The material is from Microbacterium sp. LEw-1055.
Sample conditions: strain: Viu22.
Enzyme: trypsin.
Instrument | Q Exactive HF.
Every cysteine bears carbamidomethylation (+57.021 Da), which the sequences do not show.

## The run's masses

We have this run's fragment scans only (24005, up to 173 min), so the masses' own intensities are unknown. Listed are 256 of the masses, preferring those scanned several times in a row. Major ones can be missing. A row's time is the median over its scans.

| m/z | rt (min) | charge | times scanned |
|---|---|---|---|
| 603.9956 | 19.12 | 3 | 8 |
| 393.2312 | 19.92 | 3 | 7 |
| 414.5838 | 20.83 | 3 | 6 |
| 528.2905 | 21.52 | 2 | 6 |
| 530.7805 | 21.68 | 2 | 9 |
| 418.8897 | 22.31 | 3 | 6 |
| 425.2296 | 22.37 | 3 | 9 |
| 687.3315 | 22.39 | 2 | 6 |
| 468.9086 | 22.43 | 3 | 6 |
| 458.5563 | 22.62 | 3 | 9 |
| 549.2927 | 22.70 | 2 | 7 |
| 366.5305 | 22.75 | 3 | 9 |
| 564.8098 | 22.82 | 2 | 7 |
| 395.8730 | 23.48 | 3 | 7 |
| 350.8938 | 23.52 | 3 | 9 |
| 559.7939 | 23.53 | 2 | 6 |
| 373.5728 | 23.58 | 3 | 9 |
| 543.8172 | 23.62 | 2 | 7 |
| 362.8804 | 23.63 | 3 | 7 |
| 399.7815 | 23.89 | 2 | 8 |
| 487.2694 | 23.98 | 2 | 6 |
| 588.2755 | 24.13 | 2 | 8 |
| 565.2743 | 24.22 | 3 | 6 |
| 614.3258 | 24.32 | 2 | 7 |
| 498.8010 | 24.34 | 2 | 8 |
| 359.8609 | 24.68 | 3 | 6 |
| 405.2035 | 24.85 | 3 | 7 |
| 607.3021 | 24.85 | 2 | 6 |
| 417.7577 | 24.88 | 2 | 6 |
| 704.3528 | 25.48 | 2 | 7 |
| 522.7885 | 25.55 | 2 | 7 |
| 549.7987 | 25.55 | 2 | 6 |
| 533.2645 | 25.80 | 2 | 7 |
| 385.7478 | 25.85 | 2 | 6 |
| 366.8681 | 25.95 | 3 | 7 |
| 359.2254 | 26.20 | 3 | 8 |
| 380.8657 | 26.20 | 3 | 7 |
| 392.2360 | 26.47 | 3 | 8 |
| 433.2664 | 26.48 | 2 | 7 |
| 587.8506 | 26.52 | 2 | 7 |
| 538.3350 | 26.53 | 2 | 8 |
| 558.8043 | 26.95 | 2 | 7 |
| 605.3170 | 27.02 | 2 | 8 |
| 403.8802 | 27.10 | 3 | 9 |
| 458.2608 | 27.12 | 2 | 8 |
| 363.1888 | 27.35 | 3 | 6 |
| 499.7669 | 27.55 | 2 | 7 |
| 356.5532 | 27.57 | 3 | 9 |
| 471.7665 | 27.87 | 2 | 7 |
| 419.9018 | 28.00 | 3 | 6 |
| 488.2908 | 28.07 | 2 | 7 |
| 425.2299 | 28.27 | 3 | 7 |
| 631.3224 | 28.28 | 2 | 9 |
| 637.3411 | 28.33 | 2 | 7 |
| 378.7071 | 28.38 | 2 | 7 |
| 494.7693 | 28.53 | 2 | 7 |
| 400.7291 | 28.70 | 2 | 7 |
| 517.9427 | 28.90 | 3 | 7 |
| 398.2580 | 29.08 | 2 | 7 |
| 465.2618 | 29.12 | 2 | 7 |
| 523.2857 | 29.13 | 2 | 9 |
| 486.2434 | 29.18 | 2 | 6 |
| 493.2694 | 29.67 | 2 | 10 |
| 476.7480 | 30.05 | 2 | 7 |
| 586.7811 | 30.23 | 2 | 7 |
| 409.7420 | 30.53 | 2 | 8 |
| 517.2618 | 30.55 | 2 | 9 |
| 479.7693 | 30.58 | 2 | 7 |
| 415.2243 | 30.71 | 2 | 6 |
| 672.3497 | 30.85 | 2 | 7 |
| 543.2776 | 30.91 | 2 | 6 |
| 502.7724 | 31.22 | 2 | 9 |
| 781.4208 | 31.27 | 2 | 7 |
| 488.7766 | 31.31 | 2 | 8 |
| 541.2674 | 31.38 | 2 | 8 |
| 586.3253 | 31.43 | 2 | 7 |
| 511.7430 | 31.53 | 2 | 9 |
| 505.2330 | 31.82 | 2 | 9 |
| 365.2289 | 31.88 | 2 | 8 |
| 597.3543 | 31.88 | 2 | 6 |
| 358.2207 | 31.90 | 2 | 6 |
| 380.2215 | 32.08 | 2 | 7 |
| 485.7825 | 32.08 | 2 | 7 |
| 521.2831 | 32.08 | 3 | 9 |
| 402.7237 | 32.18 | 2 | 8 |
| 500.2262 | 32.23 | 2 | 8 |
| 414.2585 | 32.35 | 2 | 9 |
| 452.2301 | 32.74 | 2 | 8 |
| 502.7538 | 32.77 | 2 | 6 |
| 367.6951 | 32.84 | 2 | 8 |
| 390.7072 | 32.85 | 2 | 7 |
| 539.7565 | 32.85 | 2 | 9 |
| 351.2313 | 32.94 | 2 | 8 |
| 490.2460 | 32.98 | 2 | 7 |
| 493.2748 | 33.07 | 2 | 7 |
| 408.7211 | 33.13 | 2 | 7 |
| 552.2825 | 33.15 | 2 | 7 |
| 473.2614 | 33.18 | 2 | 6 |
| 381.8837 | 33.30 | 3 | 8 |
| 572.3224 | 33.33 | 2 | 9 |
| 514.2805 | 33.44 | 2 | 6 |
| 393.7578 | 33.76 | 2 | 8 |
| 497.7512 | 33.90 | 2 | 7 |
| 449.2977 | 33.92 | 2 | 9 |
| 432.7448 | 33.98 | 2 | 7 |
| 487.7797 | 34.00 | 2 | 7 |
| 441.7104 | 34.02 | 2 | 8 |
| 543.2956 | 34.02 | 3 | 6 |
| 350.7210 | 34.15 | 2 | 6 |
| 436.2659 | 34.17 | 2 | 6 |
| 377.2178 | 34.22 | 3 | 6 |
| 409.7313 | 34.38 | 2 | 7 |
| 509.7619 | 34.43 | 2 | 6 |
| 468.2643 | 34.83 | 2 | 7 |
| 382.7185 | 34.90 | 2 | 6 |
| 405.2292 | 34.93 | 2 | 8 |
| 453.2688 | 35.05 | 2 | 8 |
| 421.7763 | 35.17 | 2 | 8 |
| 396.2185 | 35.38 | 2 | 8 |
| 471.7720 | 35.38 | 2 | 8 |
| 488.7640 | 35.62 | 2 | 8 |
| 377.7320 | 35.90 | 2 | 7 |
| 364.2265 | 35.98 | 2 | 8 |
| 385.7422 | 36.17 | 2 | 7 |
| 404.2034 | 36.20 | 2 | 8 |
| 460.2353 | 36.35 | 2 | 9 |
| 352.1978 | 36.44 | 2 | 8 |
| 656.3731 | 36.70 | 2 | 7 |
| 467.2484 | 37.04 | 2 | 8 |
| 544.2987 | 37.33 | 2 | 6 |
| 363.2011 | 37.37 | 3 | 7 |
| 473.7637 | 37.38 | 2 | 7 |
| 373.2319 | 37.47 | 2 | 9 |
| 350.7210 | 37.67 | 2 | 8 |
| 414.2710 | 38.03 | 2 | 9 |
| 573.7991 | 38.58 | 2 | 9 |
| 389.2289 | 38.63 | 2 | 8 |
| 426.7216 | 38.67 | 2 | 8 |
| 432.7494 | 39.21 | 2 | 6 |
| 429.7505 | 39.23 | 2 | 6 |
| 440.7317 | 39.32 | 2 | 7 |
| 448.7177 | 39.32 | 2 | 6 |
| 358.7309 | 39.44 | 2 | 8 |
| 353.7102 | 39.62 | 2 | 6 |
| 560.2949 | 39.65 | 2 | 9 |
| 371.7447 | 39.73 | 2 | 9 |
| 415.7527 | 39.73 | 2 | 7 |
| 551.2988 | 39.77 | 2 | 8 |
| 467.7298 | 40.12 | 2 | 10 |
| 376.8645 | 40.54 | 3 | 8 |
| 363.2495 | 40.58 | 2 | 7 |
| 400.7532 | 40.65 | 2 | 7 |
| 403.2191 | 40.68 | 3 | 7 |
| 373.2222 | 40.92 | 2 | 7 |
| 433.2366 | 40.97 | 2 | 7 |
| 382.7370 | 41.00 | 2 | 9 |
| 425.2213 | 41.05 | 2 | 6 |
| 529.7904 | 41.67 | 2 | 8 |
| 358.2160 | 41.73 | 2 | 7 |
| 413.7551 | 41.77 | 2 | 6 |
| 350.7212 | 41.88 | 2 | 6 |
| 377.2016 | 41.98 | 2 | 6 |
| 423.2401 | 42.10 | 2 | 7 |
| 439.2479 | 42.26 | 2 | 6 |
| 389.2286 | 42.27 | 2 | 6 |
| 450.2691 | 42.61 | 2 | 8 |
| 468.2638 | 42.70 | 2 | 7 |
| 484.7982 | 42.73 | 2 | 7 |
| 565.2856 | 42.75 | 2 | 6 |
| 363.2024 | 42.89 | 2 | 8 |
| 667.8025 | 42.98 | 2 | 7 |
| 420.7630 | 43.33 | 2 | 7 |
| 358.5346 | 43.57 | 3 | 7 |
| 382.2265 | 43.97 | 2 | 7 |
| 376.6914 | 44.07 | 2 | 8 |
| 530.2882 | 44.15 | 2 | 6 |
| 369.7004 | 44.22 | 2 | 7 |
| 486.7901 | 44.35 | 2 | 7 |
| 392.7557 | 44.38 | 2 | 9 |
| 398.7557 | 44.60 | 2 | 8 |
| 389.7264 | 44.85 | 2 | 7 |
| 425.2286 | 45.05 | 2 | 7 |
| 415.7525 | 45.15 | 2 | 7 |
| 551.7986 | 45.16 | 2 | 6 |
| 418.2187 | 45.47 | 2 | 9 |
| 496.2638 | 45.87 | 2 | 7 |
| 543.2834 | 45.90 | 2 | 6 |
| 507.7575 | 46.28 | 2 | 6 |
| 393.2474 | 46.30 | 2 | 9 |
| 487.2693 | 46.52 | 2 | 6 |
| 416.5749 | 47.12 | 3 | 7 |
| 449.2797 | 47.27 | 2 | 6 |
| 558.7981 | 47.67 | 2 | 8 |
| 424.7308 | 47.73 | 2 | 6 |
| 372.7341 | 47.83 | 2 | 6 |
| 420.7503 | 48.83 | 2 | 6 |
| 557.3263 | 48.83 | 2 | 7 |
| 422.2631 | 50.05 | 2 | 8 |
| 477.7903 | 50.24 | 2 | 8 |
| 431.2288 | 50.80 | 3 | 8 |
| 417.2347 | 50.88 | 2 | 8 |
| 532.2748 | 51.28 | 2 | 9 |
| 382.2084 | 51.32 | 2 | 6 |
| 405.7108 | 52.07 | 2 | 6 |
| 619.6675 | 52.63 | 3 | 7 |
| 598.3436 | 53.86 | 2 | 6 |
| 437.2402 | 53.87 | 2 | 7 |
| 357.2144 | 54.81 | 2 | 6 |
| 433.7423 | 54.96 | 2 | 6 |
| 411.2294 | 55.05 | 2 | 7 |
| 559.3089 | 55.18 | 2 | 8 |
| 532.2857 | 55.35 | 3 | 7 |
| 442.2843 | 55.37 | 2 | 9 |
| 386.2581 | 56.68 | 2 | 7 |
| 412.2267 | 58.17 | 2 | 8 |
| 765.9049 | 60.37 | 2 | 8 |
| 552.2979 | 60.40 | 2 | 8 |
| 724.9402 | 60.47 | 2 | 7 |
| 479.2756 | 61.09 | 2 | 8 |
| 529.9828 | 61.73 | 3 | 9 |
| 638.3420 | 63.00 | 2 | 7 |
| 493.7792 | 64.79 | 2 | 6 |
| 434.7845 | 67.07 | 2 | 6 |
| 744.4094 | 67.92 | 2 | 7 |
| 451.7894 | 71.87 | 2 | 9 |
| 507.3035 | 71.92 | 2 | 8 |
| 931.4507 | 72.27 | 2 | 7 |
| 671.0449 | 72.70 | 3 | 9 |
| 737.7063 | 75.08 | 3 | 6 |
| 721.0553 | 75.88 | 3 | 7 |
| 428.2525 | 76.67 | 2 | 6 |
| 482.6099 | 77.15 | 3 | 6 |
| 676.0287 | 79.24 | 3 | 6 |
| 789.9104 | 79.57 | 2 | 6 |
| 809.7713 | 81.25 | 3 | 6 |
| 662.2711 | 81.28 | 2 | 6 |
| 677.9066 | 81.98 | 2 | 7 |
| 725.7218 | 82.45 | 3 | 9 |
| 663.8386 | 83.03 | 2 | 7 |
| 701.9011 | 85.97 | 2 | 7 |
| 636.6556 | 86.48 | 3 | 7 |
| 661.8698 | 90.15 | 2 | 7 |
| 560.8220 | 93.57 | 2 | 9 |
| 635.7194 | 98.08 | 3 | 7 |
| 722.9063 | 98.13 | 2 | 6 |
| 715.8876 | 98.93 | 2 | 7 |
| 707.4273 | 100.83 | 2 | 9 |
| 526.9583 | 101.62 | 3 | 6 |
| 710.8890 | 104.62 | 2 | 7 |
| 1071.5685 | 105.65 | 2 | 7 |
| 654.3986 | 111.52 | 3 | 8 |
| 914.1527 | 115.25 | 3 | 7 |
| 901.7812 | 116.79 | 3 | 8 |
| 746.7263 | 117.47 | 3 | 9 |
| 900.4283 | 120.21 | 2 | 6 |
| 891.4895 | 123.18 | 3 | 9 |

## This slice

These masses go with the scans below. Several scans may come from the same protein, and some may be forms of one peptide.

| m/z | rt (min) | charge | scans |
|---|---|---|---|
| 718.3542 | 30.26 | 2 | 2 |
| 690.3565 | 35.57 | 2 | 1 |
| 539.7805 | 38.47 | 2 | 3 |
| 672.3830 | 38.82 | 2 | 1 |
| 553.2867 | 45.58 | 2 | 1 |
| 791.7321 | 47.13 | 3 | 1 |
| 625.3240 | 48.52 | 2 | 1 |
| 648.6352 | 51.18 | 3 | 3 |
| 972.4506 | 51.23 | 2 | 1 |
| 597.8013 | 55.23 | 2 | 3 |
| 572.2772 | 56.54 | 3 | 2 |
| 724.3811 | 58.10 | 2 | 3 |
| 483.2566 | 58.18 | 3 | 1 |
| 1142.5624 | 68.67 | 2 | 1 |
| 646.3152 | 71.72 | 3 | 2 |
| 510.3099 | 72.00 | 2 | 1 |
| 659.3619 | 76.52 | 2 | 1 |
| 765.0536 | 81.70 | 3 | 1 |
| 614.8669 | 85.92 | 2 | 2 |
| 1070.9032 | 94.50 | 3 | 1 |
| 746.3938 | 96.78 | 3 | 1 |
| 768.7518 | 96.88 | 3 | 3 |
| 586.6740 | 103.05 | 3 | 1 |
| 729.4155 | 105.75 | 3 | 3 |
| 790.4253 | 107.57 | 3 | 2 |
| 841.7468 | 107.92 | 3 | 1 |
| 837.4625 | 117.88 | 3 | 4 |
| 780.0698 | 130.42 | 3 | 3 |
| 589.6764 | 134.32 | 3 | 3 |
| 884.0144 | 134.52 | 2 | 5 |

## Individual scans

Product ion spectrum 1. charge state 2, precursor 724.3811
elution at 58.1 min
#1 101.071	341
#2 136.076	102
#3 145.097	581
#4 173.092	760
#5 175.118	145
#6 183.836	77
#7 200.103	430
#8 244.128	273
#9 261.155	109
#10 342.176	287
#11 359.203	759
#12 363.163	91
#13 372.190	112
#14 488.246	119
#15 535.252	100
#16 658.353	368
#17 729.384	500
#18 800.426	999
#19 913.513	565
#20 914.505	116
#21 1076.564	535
Best match: TAAQYIAAGIEPSR
Confidence: 99%
Protein: Tryptophan--tRNA ligase (trpS, A0A4Y3QH95, Microbacterium testaceum)
Interpreted peaks:
mz,ion
175.118,y1
359.203,y3
488.246,y4
658.353,y6
729.384,y7
800.426,y8
913.513,y9
1076.564,y10
173.092,b2
244.128,b3
372.190,b4
535.252,b5
342.176,y3-NH3
145.097,a2
200.103,int. AQ
363.163,int. AQY
101.071,Imm-Q
136.076,Imm-Y

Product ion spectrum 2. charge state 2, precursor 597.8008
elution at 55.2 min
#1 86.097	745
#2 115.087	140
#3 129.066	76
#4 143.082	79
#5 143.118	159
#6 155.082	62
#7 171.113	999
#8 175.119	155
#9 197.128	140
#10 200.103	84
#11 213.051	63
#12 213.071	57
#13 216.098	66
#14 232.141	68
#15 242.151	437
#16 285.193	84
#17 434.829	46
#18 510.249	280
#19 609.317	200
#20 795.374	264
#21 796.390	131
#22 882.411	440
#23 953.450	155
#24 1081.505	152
Best match: LGAASGEVFMGR
Confidence: 99%
Interpreted peaks:
mz,ion
175.119,y1
232.141,y2
510.249,y4
609.317,y5
795.374,y7
882.411,y8
953.450,y9
1081.505,y11
171.113,b2
242.151,b3
143.118,a2
115.087,int. AA-CO
129.066,int. GA
143.082,int. AA
200.103,int. GAA
216.098,int. ASG
86.097,Imm-L/I

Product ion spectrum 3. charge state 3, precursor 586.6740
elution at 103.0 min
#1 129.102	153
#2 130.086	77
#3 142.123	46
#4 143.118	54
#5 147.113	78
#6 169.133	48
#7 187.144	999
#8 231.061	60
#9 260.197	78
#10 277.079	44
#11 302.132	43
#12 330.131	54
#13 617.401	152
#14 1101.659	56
Best match: TLDDVLGGEKLPFLLK
Confidence: 90%
Interpreted peaks:
mz,ion
147.113,y1
260.197,y2
187.144,y3^2
617.401,y5
1101.659,y10
129.102,y1-H2O
130.086,y1-NH3
231.061,int. DD
330.131,int. DDV

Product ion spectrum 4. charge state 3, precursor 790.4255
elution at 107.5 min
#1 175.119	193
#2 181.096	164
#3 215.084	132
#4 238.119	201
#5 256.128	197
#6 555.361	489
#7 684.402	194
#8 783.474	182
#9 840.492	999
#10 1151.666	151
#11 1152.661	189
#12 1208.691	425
Best match: QMQESLIMTVGPTIGVEPVALR
Confidence: 90%
Interpreted peaks:
mz,ion
175.119,y1
555.361,y5
684.402,y6
783.474,y7
840.492,y8
1151.666,y11
1208.691,y12
238.119,int. GPT-H2O
256.128,int. GPT
1152.661,y11 13C

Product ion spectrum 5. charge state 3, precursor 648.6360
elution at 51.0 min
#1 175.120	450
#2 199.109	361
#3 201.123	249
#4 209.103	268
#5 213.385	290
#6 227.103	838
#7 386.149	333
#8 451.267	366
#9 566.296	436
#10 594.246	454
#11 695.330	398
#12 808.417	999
Best match: HAPQCPESSAAIEDIYR
Confidence: 90%
Interpreted peaks:
mz,ion
175.120,y1
451.267,y3
566.296,y4
695.330,y5
808.417,y6
209.103,b2
594.246,b5
199.109,int. PE-CO
227.103,int. PE
386.149,int. PQC

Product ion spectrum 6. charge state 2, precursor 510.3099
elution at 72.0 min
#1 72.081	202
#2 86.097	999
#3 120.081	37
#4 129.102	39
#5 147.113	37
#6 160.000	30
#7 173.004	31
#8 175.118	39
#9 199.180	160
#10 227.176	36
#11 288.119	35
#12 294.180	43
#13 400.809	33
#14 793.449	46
Best match: ILTEGVLFK
Confidence: 90%
Interpreted peaks:
mz,ion
147.113,y1
294.180,y2
793.449,y7
227.176,b2
129.102,y1-H2O
199.180,a2
288.119,int. TEG
72.081,Imm-V
86.097,Imm-L/I
120.081,Imm-F

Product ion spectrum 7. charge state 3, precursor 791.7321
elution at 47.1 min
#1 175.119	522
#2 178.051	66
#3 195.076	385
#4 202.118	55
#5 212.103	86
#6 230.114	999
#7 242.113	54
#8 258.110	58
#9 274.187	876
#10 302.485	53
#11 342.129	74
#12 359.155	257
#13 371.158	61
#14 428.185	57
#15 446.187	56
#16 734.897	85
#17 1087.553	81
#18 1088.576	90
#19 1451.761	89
Best match: TQESAGPSFPGARPQVTSTAEVR
Confidence: 90%
Interpreted peaks:
mz,ion
175.119,y1
274.187,y2
202.118,y3^2
734.897,y14^2
230.114,b2
359.155,b3
446.187,b4
1451.761,y14-NH3
212.103,b2-H2O
342.129,b3-NH3
242.113,int. GPS
258.110,int. QE

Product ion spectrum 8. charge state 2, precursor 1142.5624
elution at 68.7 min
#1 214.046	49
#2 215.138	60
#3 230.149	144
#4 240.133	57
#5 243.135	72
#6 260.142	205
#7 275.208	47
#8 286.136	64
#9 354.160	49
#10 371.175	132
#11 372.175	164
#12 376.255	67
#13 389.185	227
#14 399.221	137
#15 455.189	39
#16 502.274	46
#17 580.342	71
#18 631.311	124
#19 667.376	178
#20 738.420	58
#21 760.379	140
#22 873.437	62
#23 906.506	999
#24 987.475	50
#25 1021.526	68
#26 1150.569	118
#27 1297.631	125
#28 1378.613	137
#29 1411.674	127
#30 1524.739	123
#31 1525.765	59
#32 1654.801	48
Best match: MKELEELNFEDPAASGFTKK
Confidence: 99%
Interpreted peaks:
mz,ion
275.208,y2
376.255,y3
580.342,y5
667.376,y6
738.420,y7
906.506,y9
1021.526,y10
1150.569,y11
1297.631,y12
1411.674,y13
260.142,b2
389.185,b3
502.274,b4
631.311,b5
873.437,b7
987.475,b8
1378.613,b11
371.175,b3-H2O
215.138,int. EL-CO
230.149,int. TK
240.133,int. PAA
243.135,int. EL
372.175,int. ELE

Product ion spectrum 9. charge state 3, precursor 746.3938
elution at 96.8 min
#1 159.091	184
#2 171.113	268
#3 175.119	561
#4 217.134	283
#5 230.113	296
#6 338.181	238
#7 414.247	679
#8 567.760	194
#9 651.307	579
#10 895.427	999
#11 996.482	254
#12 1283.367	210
Best match: GLTQITLGNTQITPFPSEYR as its M+1 isotope
Confidence: 90%
Interpreted peaks:
mz,ion
175.119,y1
338.181,y2
651.307,y5
895.427,y7
996.482,y8
171.113,b2
230.113,int. TQ

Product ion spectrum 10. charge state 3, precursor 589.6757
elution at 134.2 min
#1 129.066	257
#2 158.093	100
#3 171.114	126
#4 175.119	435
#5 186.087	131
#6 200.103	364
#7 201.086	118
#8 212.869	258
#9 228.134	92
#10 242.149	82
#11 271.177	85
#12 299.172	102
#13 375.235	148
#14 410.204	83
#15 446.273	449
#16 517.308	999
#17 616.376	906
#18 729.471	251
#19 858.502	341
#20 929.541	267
Best match: GAALNAVQIAEIVAASLR
Confidence: 99%
Interpreted peaks:
mz,ion
175.119,y1
375.235,y3
446.273,y4
517.308,y5
616.376,y6
729.471,y7
858.502,y8
929.541,y9
129.066,b2
200.103,b3
158.093,y1-NH3
271.177,y2-NH3
410.204,b5-NH3
171.114,int. AV
186.087,int. NA
201.086,int. AE
228.134,int. LN
242.149,int. QI
299.172,int. ALN

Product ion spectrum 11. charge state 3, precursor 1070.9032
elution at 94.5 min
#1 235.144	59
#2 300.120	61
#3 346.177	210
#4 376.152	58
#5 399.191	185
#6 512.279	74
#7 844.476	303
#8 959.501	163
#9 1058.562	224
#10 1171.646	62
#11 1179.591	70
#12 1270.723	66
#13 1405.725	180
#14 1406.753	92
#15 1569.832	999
Best match: LSYVNSDKGITNLHVPSDVIVDASMPALVR
Confidence: 60%
Alternatives: something else [40%]
Protein: Isocitrate dehydrogenase [NADP] (NS220_11860, A0A147EVQ0, Microbacterium testaceum), if the peptide is right
Interpreted peaks:
mz,ion
844.476,y8
959.501,y9
1058.562,y10
1171.646,y11
1270.723,y12
1569.832,y15
1405.725,b13
346.177,b3-H2O
300.120,int. PSD
399.191,int. VPSD

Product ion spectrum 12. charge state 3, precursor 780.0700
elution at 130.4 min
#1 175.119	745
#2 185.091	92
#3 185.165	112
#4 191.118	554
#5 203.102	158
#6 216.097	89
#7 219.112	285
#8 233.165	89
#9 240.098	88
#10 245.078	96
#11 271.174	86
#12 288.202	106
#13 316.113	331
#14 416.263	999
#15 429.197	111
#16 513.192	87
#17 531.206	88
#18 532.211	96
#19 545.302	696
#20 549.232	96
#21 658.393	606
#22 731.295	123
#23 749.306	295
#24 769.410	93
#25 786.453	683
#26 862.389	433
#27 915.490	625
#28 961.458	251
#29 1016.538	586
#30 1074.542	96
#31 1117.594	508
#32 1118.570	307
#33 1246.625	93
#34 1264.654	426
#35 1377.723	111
Best match: FASQDEAIVIFTTEQLEGALR
Confidence: 99%
Interpreted peaks:
mz,ion
175.119,y1
288.202,y2
416.263,y4
545.302,y5
658.393,y6
786.453,y7
915.490,y8
1016.538,y9
1117.594,y10
1264.654,y11
1377.723,y12
219.112,b2
549.232,b5
749.306,b7
862.389,b8
961.458,b9
1074.542,b10
271.174,y2-NH3
769.410,y7-NH3
1246.625,y11-H2O
532.211,b5-NH3
731.295,b7-H2O
191.118,a2
185.091,int. TT-H2O
203.102,int. TT
216.097,int. SQ
245.078,int. DE
316.113,int. DEA
429.197,int. DEAI

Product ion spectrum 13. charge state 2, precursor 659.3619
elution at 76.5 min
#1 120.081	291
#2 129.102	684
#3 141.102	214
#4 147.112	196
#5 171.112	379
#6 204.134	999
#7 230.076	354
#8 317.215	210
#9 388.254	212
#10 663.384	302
Best match: LGGDQALFQAIGK
Confidence: 99%
Interpreted peaks:
mz,ion
147.112,y1
204.134,y2
317.215,y3
388.254,y4
663.384,y6
171.112,b2
129.102,y1-H2O
230.076,int. GGD
120.081,Imm-F

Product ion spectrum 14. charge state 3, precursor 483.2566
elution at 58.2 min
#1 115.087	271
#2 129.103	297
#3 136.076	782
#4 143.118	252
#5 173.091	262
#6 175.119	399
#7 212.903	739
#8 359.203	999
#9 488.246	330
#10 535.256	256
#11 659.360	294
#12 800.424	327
The same neutral mass as scan 1, at another charge and at about the same time. The peaks in common include scan 1's b2, b5, y1, y3, y4 and y8.
Best match: TAAQYIAAGIEPSR
Confidence: 90%
Protein: Tryptophan--tRNA ligase (trpS, A0A4Y3QH95, Microbacterium testaceum)
Interpreted peaks:
mz,ion
175.119,y1
359.203,y3
488.246,y4
800.424,y8
173.091,b2
535.256,b5
136.076,Imm-Y

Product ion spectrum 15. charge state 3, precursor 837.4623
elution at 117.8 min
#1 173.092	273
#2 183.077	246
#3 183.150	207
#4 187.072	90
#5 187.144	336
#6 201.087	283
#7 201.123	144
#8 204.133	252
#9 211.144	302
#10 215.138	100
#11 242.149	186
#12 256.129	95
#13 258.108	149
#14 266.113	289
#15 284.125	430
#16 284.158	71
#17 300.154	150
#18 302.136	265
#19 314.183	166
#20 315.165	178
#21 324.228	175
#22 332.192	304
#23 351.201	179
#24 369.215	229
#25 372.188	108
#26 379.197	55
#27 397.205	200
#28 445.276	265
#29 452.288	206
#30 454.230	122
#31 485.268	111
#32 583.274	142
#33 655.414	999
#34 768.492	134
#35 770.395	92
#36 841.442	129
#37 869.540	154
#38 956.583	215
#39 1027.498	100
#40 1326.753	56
Best match: EATIGEIQDKVAADLSTLPLLQGK
Confidence: 90%
Interpreted peaks:
mz,ion
204.133,y2
332.192,y3
445.276,y4
655.414,y6
768.492,y7
869.540,y8
956.583,y9
1326.753,y13
201.087,b2
302.136,b3
314.183,y3-H2O
315.165,y3-NH3
183.077,b2-H2O
284.125,b3-H2O
397.205,b4-H2O
454.230,b5-H2O
583.274,b6-H2O
173.092,a2
183.150,int. LP-CO
187.072,int. GE
187.144,int. TI-CO
201.123,int. LS
211.144,int. LP
215.138,int. TI
242.149,int. IQ
258.108,int. AAD
300.154,int. IGE
324.228,int. LPL
372.188,int. QDK
452.288,int. PLLQ
485.268,int. IQDK

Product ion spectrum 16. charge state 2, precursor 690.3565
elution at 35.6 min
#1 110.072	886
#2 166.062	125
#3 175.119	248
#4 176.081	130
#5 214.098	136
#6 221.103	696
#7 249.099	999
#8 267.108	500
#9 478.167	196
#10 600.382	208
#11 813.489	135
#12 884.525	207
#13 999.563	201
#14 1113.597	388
Best match: EHNDANVIAIGAR
Confidence: 99%
Protein: Ribose-5-phosphate isomerase B (NS220_07265, A0A147EYT4, Microbacterium testaceum)
Interpreted peaks:
mz,ion
175.119,y1
600.382,y6
813.489,y8
884.525,y9
999.563,y10
1113.597,y11
267.108,b2
249.099,b2-H2O
478.167,b4-H2O
110.072,Imm-H

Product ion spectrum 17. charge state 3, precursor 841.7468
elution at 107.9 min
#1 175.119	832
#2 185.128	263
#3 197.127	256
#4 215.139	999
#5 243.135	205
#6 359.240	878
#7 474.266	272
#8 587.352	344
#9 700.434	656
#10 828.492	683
Best match: IEDTDAARDSEESYLQLLDALR
Confidence: 90%
Interpreted peaks:
mz,ion
175.119,y1
359.240,y3
474.266,y4
587.352,y5
700.434,y6
828.492,y7
243.135,b2
215.139,a2
185.128,int. AL

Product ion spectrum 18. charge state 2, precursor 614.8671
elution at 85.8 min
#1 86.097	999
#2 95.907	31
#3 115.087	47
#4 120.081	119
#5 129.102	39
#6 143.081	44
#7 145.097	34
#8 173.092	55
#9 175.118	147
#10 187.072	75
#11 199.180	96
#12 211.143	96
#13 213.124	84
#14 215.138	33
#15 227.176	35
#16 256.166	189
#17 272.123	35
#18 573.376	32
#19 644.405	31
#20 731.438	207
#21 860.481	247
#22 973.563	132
Best match: AAILESALSVVR
Confidence: 99%
Interpreted peaks:
mz,ion
175.118,y1
644.405,y6
731.438,y7
860.481,y8
973.563,y9
143.081,b2
256.166,b3
115.087,a2
199.180,int. IL-CO
227.176,int. IL
86.097,Imm-L/I

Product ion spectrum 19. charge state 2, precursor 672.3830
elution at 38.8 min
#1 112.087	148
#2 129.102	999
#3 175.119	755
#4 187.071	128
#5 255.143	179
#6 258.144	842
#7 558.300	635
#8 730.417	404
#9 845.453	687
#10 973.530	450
Best match: SGIIKDGAAVVSAR
Confidence: 90%
Interpreted peaks:
mz,ion
175.119,y1
730.417,y8
845.453,y9
973.530,y10
258.144,b3
112.087,Imm-R-NH3

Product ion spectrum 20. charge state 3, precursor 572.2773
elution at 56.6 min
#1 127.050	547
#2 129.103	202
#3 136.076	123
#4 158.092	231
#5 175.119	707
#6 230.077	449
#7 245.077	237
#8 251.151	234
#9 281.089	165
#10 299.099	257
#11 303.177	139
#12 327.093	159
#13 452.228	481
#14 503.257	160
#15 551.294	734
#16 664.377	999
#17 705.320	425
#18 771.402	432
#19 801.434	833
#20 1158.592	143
Best match: GGDNGGVDEIHLVYNR
Confidence: 90%
Interpreted peaks:
mz,ion
175.119,y1
452.228,y3
551.294,y4
664.377,y5
801.434,y6
1158.592,y9
230.077,b3
158.092,y1-NH3
327.093,b4-NH3
705.320,b14-NH3^2
245.077,int. DE
251.151,int. IH
136.076,Imm-Y

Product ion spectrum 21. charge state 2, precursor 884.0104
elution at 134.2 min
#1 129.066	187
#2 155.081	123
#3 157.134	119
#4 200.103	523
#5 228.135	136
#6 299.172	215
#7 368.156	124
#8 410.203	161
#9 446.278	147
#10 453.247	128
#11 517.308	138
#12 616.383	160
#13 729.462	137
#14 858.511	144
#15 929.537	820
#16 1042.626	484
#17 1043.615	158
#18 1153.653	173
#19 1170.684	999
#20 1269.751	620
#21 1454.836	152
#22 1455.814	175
The same neutral mass as scan 10, in a different charge state and at about the same time. Recurring here: scan 10's b2, b3, y4, y5, y6, y7, y8 and y9.
Best match: GAALNAVQIAEIVAASLR
Confidence: 99%
Interpreted peaks:
mz,ion
446.278,y4
517.308,y5
616.383,y6
729.462,y7
858.511,y8
929.537,y9
1042.626,y10
1170.684,y11
1269.751,y12
1454.836,y14
129.066,b2
200.103,b3
1153.653,y11-NH3
410.203,b5-NH3
228.135,int. LN
299.172,int. ALN

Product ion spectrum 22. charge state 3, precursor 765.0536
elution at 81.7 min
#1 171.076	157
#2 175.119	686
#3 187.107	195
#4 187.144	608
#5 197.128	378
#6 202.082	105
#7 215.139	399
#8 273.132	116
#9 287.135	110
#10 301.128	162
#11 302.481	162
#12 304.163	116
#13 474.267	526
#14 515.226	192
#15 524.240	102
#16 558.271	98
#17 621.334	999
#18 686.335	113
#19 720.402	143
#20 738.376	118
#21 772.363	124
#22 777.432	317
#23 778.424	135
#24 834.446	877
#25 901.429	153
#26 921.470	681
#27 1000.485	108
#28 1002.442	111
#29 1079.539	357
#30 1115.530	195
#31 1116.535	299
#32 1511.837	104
Best match: LTESGIHYVDVGTSGGVFGLER
Confidence: 99%
Interpreted peaks:
mz,ion
175.119,y1
304.163,y2
474.267,y4
621.334,y5
720.402,y6
777.432,y7
834.446,y8
921.470,y9
1079.539,y11
215.139,b2
738.376,b7
901.429,b8
1115.530,b10
558.271,b10^2
287.135,y2-NH3
197.128,b2-H2O
187.144,a2
202.082,int. SGG
273.132,int. HY-CO
301.128,int. HY
515.226,int. HYVD

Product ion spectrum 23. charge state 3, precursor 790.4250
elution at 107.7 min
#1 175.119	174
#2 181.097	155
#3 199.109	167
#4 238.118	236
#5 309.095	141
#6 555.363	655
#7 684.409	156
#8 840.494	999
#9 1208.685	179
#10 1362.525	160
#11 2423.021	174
The same precursor as scan 4 and at about the same time. Recurring here: scan 4's y1, y5, y6, y8 and y12.
Best match: QMQESLIMTVGPTIGVEPVALR
Confidence: 60%
Alternatives: something else [40%]
Interpreted peaks:
mz,ion
175.119,y1
555.363,y5
684.409,y6
840.494,y8
1208.685,y12
181.097,int. PT-H2O
199.109,int. PT

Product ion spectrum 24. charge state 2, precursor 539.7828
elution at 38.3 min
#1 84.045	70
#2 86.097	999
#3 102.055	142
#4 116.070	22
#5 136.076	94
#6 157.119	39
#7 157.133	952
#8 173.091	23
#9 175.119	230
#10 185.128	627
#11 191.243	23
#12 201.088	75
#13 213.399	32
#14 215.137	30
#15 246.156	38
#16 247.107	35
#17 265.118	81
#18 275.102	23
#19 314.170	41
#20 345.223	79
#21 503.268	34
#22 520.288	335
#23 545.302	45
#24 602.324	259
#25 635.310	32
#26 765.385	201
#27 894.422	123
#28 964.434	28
Best match: ALEYGAEVAR
Confidence: 99%
Interpreted peaks:
mz,ion
175.119,y1
246.156,y2
345.223,y3
545.302,y5
602.324,y6
765.385,y7
894.422,y8
185.128,b2
314.170,b3
157.133,a2
173.091,int. AE-CO
201.088,int. AE
84.045,Imm-E-H2O
86.097,Imm-L/I
102.055,Imm-E
136.076,Imm-Y

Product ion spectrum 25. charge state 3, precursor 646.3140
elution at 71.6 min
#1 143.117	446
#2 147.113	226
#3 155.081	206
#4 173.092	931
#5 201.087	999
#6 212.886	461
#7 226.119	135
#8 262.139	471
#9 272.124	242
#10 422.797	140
Best match: AEAVDGDKFCALDLAVDK
Confidence: 60%
Alternatives: something else [40%]
Interpreted peaks:
mz,ion
147.113,y1
262.139,y2
201.087,b2
272.124,b3
173.092,a2

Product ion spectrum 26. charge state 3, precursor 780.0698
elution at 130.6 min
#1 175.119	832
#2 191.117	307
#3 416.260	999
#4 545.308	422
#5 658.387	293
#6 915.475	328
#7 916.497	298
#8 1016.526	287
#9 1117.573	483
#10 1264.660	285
The same precursor as scan 12 and at about the same time. The peaks in common include that scan's y1, y4, y5, y6, y8, y9, y10 and y11.
Best match: FASQDEAIVIFTTEQLEGALR
Confidence: 90%
Interpreted peaks:
mz,ion
175.119,y1
416.260,y4
545.308,y5
658.387,y6
915.475,y8
1016.526,y9
1117.573,y10
1264.660,y11
191.117,a2

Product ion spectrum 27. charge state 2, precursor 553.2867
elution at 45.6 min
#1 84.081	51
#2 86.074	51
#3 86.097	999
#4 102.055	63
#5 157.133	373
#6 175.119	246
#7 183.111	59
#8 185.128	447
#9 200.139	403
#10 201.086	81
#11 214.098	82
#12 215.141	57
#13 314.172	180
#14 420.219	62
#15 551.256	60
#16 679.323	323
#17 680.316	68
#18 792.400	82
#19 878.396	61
Best match: LAELGAMASSR
Confidence: 99%
Interpreted peaks:
mz,ion
175.119,y1
420.219,y4
551.256,y5
679.323,y7
792.400,y8
185.128,b2
314.172,b3
157.133,a2
201.086,int. AE
86.097,Imm-L/I
102.055,Imm-E

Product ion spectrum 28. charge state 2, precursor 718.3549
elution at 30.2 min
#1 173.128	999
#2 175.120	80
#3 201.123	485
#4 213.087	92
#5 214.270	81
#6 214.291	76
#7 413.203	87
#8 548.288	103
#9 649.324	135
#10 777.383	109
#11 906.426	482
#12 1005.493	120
Best match: SLETVEQTSQTGR
Confidence: 99%
Interpreted peaks:
mz,ion
175.120,y1
649.324,y6
777.383,y7
906.426,y8
1005.493,y9
201.123,b2
413.203,b4-H2O
173.128,a2

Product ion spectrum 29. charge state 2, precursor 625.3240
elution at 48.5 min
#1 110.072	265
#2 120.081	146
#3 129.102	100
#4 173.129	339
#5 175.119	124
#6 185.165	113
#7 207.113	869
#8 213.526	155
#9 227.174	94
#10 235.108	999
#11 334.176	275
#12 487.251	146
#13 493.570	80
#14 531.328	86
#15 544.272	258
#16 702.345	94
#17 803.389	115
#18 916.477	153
Best match: SFVITSAGPGEGK
Confidence: 99%
Interpreted peaks:
mz,ion
487.251,y5
544.272,y6
702.345,y8
803.389,y9
916.477,y10
235.108,b2
334.176,b3
129.102,y1-H2O
207.113,a2
120.081,Imm-F

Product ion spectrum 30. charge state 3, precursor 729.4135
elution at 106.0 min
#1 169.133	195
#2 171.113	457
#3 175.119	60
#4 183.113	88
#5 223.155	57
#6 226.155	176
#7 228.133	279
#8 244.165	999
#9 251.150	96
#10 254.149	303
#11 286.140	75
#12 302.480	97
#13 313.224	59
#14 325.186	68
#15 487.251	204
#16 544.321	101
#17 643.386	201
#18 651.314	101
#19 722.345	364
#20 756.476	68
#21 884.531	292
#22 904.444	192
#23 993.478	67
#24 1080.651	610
Best match: HLVDDAALSALPVGALVVNVGR
Confidence: 90%
Interpreted peaks:
mz,ion
175.119,y1
544.321,y5
643.386,y6
756.476,y7
884.531,y9
1080.651,y11
251.150,b2
651.314,b6
722.345,b7
904.444,b9-H2O
223.155,a2
228.133,int. VGA
254.149,int. PVG
325.186,int. PVGA

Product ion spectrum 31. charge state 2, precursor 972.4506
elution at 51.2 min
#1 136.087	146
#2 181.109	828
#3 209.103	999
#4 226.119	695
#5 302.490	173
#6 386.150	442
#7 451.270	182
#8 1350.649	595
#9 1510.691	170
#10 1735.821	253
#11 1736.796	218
Best match: HAPQCPESSAAIEDIYR
Confidence: 90%
Interpreted peaks:
mz,ion
451.270,y3
1350.649,y12
1510.691,y13
1735.821,y15
209.103,b2
181.109,a2
226.119,int. PQ
386.150,int. PQC

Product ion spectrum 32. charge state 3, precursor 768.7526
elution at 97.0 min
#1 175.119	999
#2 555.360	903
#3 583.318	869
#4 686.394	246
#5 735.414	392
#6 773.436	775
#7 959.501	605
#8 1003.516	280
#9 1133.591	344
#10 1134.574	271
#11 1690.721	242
Best match: GITNLHVPSDVIVDASMPALVR
Confidence: 90%
Protein: Isocitrate dehydrogenase [NADP] (NS220_11860, A0A147EVQ0, Microbacterium testaceum)
Interpreted peaks:
mz,ion
175.119,y1
555.360,y5
686.394,y6
773.436,y7
959.501,y9
735.414,b7
1133.591,b11

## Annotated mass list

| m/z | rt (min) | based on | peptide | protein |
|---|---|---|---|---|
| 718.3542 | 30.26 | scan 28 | SLETVEQTSQTGR | - |
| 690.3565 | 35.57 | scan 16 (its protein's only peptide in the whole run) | EHNDANVIAIGAR | Ribose-5-phosphate isomerase B (A0A147EYT4) (rests on one peptide) |
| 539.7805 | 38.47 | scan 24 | ALEYGAEVAR | - |
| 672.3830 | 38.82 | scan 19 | SGIIKDGAAVVSAR | - |
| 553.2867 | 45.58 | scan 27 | LAELGAMASSR | - |
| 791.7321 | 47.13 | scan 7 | TQESAGPSFPGARPQVTSTAEVR | - |
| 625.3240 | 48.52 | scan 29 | SFVITSAGPGEGK | - |
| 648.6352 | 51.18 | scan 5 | HAPQCPESSAAIEDIYR | - |
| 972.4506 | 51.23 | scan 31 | HAPQCPESSAAIEDIYR | - |
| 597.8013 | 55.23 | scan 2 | LGAASGEVFMGR | - |
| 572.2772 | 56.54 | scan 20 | GGDNGGVDEIHLVYNR | - |
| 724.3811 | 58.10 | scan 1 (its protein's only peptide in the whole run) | TAAQYIAAGIEPSR | trpS (rests on one peptide) |
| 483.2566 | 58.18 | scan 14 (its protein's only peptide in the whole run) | TAAQYIAAGIEPSR | trpS (rests on one peptide) |
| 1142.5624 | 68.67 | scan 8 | MKELEELNFEDPAASGFTKK | - |
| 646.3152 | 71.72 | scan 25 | AEAVDGDKFCALDLAVDK (uncertain) | - |
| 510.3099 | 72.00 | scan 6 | ILTEGVLFK | - |
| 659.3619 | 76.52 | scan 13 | LGGDQALFQAIGK | - |
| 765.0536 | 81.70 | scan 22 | LTESGIHYVDVGTSGGVFGLER | - |
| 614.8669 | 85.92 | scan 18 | AAILESALSVVR | - |
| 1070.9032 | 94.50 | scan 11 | LSYVNSDKGITNLHVPSDVIVDASMPALVR (uncertain) | Isocitrate dehydrogenase [NADP] (A0A147EVQ0), if the peptide is right |
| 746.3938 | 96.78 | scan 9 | GLTQITLGNTQITPFPSEYR as its M+1 isotope | - |
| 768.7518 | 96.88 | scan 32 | GITNLHVPSDVIVDASMPALVR | Isocitrate dehydrogenase [NADP] (A0A147EVQ0) |
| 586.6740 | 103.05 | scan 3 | TLDDVLGGEKLPFLLK | - |
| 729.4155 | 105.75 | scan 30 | HLVDDAALSALPVGALVVNVGR | - |
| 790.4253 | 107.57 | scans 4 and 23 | QMQESLIMTVGPTIGVEPVALR | - |
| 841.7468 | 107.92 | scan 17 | IEDTDAARDSEESYLQLLDALR | - |
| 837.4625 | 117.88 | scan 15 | EATIGEIQDKVAADLSTLPLLQGK | - |
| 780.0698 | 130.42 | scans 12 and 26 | FASQDEAIVIFTTEQLEGALR | - |
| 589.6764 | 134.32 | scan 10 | GAALNAVQIAEIVAASLR | - |
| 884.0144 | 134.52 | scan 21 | GAALNAVQIAEIVAASLR | - |